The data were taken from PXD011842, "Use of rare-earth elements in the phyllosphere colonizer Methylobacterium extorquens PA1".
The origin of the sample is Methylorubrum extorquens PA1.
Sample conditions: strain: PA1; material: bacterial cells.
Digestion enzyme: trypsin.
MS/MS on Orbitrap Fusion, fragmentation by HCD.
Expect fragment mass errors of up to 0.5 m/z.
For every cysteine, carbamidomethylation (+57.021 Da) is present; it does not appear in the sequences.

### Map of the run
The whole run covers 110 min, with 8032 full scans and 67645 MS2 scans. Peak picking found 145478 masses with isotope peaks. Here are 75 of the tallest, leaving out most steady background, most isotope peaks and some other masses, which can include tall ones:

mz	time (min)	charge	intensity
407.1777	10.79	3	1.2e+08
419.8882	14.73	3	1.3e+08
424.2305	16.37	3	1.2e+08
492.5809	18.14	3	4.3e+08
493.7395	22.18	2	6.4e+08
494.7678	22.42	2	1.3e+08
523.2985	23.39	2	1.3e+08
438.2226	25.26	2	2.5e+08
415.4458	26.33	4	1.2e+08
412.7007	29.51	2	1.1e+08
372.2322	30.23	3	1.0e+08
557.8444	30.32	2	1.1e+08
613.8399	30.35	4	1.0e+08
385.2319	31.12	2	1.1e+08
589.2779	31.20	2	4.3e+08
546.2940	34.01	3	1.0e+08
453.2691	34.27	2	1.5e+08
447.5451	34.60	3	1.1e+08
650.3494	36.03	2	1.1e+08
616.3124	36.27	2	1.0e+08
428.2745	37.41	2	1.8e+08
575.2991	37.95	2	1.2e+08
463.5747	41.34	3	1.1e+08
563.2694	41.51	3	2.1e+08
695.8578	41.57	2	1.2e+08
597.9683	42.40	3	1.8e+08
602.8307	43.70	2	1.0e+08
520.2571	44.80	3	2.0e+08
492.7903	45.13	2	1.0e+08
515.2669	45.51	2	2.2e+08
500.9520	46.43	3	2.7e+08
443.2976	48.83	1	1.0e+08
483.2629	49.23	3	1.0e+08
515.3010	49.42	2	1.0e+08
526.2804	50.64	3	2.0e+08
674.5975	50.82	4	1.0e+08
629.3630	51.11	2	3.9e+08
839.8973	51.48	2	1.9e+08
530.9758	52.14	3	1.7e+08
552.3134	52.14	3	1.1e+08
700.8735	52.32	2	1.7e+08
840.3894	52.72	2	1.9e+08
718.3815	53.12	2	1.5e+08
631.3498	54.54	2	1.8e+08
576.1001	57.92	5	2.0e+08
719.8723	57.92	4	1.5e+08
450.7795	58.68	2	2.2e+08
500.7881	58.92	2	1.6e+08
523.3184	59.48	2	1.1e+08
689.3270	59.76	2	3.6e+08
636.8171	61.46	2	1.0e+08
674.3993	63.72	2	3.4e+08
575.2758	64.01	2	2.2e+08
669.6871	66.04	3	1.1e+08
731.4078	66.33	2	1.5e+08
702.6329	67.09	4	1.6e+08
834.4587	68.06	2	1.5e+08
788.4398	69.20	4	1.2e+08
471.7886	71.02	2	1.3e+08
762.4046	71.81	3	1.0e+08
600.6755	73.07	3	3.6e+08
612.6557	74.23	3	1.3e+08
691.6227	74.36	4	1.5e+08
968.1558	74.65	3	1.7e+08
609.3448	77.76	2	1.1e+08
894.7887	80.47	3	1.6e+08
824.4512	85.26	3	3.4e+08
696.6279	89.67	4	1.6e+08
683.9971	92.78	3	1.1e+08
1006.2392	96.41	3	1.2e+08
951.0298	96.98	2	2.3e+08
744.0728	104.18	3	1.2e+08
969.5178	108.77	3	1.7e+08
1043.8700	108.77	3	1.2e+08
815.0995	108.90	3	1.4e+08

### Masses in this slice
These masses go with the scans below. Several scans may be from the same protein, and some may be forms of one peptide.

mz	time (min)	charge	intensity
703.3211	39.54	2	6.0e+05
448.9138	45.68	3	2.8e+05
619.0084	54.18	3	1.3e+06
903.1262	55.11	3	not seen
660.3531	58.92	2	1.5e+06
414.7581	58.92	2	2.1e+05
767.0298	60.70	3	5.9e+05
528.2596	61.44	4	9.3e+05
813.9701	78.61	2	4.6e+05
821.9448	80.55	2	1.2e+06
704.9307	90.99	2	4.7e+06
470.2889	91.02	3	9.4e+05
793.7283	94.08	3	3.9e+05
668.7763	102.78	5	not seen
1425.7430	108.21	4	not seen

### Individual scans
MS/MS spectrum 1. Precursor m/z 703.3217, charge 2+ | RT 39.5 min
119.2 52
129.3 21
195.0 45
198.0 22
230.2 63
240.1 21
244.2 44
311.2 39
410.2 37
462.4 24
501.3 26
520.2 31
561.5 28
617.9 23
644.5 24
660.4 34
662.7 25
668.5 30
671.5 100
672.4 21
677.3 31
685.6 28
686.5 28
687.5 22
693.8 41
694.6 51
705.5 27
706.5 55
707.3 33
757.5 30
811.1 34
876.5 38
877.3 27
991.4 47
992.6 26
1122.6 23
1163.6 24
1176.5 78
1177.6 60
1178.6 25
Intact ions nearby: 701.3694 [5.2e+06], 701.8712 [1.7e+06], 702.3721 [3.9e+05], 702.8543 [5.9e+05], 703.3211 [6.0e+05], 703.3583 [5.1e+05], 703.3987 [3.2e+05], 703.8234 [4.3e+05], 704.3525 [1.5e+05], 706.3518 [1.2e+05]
Identified fragments:
520.2  y4
706.5  y5 +W
410.2  y6++ +L
876.5  y7 +G
991.4  y8 +D
1176.5  y10 +GQ
230.2  b2 +TQ
694.6  parent-H2O++
707.3  y5 iso1
877.3  y7 iso1
992.6  y8 iso1
1177.6  y10 iso1
Peptide call: TQGQDGLWSEER
Reliability: confident
Also possible: -

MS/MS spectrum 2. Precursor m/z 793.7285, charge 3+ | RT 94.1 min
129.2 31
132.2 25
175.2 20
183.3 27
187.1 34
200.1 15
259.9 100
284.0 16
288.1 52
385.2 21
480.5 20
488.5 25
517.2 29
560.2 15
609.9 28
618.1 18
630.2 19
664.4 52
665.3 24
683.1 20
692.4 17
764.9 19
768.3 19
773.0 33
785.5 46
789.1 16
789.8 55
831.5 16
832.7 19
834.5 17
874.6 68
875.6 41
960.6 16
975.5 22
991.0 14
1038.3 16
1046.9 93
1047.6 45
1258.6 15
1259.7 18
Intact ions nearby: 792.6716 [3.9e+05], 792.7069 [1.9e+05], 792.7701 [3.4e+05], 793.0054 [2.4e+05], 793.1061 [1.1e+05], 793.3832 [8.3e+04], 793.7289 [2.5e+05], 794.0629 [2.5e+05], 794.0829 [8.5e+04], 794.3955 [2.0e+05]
Identified fragments:
175.2  y1 +R
517.2  y5
664.4  y6 +F
874.6  y8 +PI
975.5  y9 +T
488.5  y9++
1258.6  y11 +PW
630.2  y11++
1046.9  y19++
288.1  b2 +TW
385.2  b3 +P
834.5  b8
609.9  b11++ +TWP
960.6  b17++ or y17-H2O++
665.3  y6 iso1
875.6  y8 iso1
Peptide call: TWPGSPHATWPWTPIFGGIDR
Reliability: confident
Also possible: -

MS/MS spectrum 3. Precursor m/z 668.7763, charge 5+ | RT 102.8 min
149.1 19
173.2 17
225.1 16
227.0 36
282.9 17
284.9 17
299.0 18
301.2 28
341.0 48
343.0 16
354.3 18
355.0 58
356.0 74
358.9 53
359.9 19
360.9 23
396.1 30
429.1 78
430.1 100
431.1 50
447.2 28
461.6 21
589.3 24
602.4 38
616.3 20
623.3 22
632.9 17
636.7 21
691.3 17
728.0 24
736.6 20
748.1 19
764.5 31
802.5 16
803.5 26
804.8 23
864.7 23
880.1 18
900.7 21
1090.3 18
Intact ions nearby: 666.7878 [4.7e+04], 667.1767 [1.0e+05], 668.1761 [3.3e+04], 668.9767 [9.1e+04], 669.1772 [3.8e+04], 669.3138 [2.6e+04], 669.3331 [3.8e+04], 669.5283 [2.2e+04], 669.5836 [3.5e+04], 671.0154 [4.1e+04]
Identified fragments: nothing assigned
Peptide call: no reliable match

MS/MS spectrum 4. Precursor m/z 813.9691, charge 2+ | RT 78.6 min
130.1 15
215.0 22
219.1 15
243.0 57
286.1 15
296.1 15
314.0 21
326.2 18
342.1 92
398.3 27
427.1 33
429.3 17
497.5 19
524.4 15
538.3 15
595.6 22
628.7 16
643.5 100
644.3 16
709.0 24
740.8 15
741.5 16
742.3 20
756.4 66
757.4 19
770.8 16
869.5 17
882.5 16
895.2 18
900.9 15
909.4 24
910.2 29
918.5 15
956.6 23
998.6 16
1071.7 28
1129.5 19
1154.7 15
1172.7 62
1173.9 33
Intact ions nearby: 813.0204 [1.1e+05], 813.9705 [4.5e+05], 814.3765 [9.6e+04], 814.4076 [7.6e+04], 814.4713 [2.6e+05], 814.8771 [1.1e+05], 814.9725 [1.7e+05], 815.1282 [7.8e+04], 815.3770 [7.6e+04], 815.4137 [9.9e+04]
Identified fragments:
756.4  y7
869.5  y8 +I
956.6  y9 +S
1071.7  y10 +D
1172.7  y11 +T
243.0  b2 +EL
342.1  b3 +V
130.1  y1-NH3
538.3  b5-H2O
215.0  a2
314.0  a3
643.5  y6 or y12++
1154.7  y11-H2O or a11
757.4  y7 iso1
1173.9  y11 iso1
Peptide call: ELVITDSILPTQAVK
Reliability: confident
Also possible: -

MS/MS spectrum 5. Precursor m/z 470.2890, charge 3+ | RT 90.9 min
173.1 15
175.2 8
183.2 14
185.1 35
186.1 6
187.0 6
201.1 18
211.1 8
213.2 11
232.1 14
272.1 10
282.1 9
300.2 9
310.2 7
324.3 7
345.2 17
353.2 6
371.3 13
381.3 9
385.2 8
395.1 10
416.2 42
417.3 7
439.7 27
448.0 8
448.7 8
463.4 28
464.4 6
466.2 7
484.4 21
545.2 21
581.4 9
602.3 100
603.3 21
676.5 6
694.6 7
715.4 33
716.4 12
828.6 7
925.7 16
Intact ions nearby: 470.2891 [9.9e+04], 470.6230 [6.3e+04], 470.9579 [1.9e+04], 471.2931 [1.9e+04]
Identified fragments:
175.2  y1 +R
232.1  y2 +G
345.2  y3 +I
173.1  y3++
416.2  y4 +A
545.2  y5 +E
602.3  y6 +G
715.4  y7 +L
828.6  y8 +L
463.4  y9++ +P
213.2  b2 +VI
300.2  b3 +S
484.4  b5 +IA
581.4  b6 +P
694.6  b7 +L
466.2  b5-H2O
676.5  b7-H2O
185.1  a2
272.1  a3
417.3  y4 iso1
603.3  y6 iso1
716.4  y7 iso1
Peptide call: VISIAPLLGEAIGR
Reliability: confident
Also possible: -

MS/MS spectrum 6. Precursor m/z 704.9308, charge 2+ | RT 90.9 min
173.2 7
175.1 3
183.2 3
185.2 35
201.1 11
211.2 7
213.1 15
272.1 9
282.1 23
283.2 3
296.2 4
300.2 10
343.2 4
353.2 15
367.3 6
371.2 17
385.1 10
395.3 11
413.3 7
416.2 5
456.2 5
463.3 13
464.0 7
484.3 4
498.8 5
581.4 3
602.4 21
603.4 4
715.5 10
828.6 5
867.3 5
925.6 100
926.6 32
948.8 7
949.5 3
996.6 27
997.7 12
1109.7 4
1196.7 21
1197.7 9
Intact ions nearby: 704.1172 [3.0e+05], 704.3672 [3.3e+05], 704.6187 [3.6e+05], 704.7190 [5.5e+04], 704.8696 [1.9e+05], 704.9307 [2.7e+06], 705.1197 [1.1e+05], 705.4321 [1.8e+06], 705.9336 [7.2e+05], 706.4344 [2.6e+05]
Same neutral mass as scan 5, in a different charge state and at about the same time. The peaks in common include that scan's b5, b6, y1, y4, y6, y7, y8 and y9++.
Identified fragments:
175.1  y1 +R
416.2  y4 +AIG
602.4  y6 +GE
715.5  y7 +L
828.6  y8 +L
925.6  y9 +P
463.3  y9++
996.6  y10 +A
498.8  y10++
1109.7  y11 +I
1196.7  y12 +S
213.1  b2 +VI
300.2  b3 +S
413.3  b4 +I
484.3  b5 +A
581.4  b6 +P
282.1  b3-H2O
395.3  b4-H2O
185.2  a2
272.1  a3
456.2  a5
603.4  y6 iso1
926.6  y9 iso1
997.7  y10 iso1
1197.7  y12 iso1
Peptide call: VISIAPLLGEAIGR
Reliability: confident
Also possible: -

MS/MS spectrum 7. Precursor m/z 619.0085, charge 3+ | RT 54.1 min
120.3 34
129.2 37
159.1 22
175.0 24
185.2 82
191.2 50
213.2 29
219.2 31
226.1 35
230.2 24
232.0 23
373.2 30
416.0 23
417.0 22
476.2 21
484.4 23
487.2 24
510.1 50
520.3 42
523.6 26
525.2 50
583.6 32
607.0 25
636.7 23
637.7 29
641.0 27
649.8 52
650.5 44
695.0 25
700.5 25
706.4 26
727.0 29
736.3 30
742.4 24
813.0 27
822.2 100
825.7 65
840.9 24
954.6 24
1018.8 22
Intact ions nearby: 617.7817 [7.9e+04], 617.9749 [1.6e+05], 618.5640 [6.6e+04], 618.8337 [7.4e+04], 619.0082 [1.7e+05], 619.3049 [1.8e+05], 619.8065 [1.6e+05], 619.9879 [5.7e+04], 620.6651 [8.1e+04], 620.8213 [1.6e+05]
Identified fragments:
175.0  y1 +R
487.2  y4 +ALK
825.7  y7 +PIQ
954.6  y8 +E
649.8  y12++
706.4  y13++ +L
742.4  y14++ +A
822.2  y15++ +C
213.2  b2 +IV
373.2  b3 +C
840.9  b16++
641.0  y12-H2O++
813.0  y15-H2O++
185.2  a2
Peptide call: IVCALGGTEEPIQALKR
Reliability: confident
Also possible: -

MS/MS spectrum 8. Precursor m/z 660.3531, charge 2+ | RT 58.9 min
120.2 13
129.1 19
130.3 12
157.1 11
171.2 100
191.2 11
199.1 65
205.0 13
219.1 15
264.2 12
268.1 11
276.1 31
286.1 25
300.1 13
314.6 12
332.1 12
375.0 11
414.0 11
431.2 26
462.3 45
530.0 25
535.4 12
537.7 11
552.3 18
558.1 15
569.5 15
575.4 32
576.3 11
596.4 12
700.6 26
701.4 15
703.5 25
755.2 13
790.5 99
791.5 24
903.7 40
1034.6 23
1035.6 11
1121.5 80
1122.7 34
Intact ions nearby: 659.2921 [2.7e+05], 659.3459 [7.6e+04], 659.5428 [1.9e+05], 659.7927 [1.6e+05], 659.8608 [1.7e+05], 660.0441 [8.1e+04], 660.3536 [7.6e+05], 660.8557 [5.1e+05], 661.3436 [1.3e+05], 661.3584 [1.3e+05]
Identified fragments:
276.1  y2 +TR
462.3  y4 +GE
575.4  y5 +L
703.5  y6 +Q
790.5  y7 +S
903.7  y8 +L
1034.6  y9 +M
1121.5  y10 +S
199.1  b2 +VV
286.1  b3 +S
157.1  y1-H2O
268.1  b3-H2O
171.2  a2
576.3  y5 iso1
791.5  y7 iso1
1035.6  y9 iso1
1122.7  y10 iso1
Peptide call: VVSMLSQLGETR
Reliability: confident
Also possible: -

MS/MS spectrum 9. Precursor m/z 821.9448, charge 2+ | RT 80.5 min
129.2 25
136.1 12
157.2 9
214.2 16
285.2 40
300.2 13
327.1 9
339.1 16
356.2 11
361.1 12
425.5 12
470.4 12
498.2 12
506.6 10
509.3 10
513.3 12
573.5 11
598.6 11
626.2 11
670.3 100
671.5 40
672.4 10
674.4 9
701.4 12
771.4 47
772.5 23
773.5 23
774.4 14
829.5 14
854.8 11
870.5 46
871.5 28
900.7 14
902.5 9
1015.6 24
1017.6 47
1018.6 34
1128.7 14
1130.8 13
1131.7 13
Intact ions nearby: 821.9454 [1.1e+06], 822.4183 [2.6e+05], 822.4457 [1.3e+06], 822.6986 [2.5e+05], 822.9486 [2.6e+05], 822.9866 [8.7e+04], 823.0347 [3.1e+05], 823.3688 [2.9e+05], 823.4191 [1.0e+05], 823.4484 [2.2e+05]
Identified fragments:
361.1  y3 +SVR
670.3  y6 +PPD
771.4  y7 +T
870.5  y8 +V
1017.6  y9 +F
509.3  y9++
157.2  b2 +GV
214.2  b3 +G
513.3  b6 +VAE
626.2  b7 +L
773.5  b8 +F
129.2  a2
285.2  a4
356.2  a5
671.5  y6 iso1
772.5  y7 iso1
774.4  b8 iso1
871.5  y8 iso1
1018.6  y9 iso1
Peptide call: GVGVAELFVTPPDSVR
Reliability: confident
Also possible: -

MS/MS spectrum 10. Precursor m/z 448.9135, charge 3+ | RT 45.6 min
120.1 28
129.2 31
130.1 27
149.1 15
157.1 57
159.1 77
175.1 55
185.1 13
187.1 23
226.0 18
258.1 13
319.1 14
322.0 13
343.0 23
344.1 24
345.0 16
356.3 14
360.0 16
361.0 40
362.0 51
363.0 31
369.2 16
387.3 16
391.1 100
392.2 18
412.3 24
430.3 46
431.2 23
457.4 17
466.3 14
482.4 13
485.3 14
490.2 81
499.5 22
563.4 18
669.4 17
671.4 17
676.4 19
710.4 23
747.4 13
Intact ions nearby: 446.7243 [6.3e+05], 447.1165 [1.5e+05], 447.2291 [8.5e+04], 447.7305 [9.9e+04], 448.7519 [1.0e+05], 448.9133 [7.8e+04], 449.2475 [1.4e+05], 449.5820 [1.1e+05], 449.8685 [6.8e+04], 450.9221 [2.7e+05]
Identified fragments:
175.1  y1 +R
391.1  y3 +SE
490.2  y4 +V
676.4  y5 +W
747.4  y6 +A
185.1  b2 +AI
669.4  b7
157.1  a2
159.1  imm. W
392.2  y3 iso1
Peptide call: AIDKAVAWVSER
Reliability: confident
Also possible: -

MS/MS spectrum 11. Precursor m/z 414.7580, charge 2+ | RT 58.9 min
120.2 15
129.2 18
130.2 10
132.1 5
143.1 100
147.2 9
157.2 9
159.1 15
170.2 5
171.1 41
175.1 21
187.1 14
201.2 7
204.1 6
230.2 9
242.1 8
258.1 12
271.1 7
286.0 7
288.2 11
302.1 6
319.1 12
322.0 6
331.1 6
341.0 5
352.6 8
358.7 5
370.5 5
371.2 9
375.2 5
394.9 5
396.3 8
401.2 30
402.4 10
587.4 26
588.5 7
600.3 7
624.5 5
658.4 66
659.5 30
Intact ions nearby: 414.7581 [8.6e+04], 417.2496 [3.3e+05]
Identified fragments:
175.1  y1 +R
288.2  y2 +I
401.2  y3 +L
587.4  y4 +W
658.4  y5 +A
171.1  b2 +AV
242.1  b3 +A
157.2  y1-H2O
271.1  y2-NH3
143.1  a2
159.1  imm. W
402.4  y3 iso1
588.5  y4 iso1
659.5  y5 iso1
Peptide call: AVAWLIR
Reliability: confident
Also possible: -

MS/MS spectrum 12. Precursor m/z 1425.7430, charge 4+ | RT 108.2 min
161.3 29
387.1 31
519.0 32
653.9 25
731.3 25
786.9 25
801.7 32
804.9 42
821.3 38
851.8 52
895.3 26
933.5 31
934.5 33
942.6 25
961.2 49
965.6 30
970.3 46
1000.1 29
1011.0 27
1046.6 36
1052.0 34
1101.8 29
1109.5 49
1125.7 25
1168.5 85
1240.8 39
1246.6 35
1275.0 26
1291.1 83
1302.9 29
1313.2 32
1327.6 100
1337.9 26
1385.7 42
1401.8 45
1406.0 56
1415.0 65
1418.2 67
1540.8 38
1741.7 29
Identified fragments: nothing assigned
Peptide call: no reliable match

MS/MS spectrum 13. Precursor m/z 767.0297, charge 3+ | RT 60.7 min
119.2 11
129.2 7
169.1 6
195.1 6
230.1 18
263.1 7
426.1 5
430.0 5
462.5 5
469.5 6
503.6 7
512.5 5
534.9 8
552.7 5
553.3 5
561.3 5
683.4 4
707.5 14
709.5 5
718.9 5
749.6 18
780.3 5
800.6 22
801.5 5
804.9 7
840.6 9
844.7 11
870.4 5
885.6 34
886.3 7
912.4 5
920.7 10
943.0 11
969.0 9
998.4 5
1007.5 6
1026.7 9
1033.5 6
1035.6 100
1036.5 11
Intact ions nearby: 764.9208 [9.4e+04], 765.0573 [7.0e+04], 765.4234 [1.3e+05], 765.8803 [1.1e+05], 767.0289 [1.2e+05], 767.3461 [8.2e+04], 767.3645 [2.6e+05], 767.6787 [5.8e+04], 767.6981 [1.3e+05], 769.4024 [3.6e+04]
Identified fragments:
749.6  y7
534.9  y9++ +RY
707.5  y12++ +SEE
800.6  y13++ +W
885.6  y15++ +GL
943.0  y16++ +D
1035.6  y18++ +GQ
230.1  b2 +TQ
886.3  b8
1026.7  y18-H2O++
683.4  b7-NH3
Peptide call: TQGQDGLWSEERYTATGFPR
Reliability: fairly confident
Also possible: -

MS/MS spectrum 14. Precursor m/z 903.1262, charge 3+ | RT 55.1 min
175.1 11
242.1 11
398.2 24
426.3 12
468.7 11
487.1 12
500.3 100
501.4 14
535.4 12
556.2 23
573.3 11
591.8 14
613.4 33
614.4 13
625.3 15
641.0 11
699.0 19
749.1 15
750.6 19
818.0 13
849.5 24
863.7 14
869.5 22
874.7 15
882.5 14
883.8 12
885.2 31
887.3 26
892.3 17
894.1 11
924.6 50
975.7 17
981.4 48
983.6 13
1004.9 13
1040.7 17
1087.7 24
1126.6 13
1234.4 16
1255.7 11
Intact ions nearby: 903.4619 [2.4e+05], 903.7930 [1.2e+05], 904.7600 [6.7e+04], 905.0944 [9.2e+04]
Identified fragments:
175.1  y1 +R
500.3  y4 +PLD
613.4  y5 +L
924.6  y8 +PDV
981.4  y9 +G
398.2  b3 +RLQ
869.5  b8
983.6  b9 +N
591.8  b11++ +QA
892.3  b17++
501.4  y4 iso1
614.4  y5 iso1
Peptide call: RLQPTTTANQADEATQGPDVLPLDR
Reliability: confident
Also possible: -

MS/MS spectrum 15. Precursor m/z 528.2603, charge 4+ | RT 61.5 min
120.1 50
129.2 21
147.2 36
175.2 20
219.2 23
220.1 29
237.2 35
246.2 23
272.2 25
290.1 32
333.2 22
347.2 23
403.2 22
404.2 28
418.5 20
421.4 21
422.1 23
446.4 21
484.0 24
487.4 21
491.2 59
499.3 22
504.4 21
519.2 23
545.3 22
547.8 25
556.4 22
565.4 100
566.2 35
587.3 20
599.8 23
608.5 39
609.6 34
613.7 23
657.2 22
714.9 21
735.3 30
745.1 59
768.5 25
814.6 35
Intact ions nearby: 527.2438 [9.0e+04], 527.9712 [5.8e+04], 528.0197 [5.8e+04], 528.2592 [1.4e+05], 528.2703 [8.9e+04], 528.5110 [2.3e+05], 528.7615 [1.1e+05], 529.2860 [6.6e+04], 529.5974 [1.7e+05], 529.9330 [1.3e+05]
Identified fragments:
147.2  y1 +K
246.2  y2 +V
333.2  y3 +S
404.2  y4 +A
491.2  y5 +S
237.2  b2 +VH
608.5  b6
565.4  b11++
745.1  b14++ +PFD
129.2  y1-H2O
219.2  b2-H2O
519.2  b5-H2O
556.4  b11-H2O++
120.1  imm. F
Peptide call: VHGGWALVHDGPFDMSASVK
Reliability: confident
Also possible: -

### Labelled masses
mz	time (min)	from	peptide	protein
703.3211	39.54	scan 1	TQGQDGLWSEER	shc
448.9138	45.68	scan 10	AIDKAVAWVSER	shc
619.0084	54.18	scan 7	IVCALGGTEEPIQALKR	MarR family transcriptional regulator (A0AAX3WFF3)
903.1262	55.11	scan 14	RLQPTTTANQADEATQGPDVLPLDR	MarR family transcriptional regulator (A0AAX3WFF3)
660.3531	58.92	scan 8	VVSMLSQLGETR	shc
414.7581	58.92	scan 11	AVAWLIR	shc
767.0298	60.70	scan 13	TQGQDGLWSEERYTATGFPR	shc
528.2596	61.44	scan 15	VHGGWALVHDGPFDMSASVK	shc
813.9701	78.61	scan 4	ELVITDSILPTQAVK	prs
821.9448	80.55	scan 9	GVGVAELFVTPPDSVR	shc
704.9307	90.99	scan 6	VISIAPLLGEAIGR	prs
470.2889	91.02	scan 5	VISIAPLLGEAIGR	prs
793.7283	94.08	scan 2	TWPGSPHATWPWTPIFGGIDR	shc
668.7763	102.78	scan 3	unknown	-
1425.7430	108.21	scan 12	unknown	-

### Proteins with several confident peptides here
- Scans 1, 2, 8, 9, 10, 11, 13 and 15: 8 peptides of Squalene--hopene cyclase (shc, A0A1S1NYH7, Methylorubrum extorquens). These scans cover residues 90-109, 208-244, 261-272, 479-490, 547-553 and 612-631 of its 667 residues.
- Scans 4, 5 and 6: 2 peptides of Ribose-phosphate pyrophosphokinase (prs, A0A1S1P580, Methylorubrum extorquens). These scans cover residues 268-282 and 289-302 of its 314 residues.
- Scans 7 and 14: 2 peptides of MarR family transcriptional regulator (KEC54_00450, A0AAX3WFF3, Methylorubrum extorquens). These scans cover residues 7-31 and 137-153 of its 168 residues.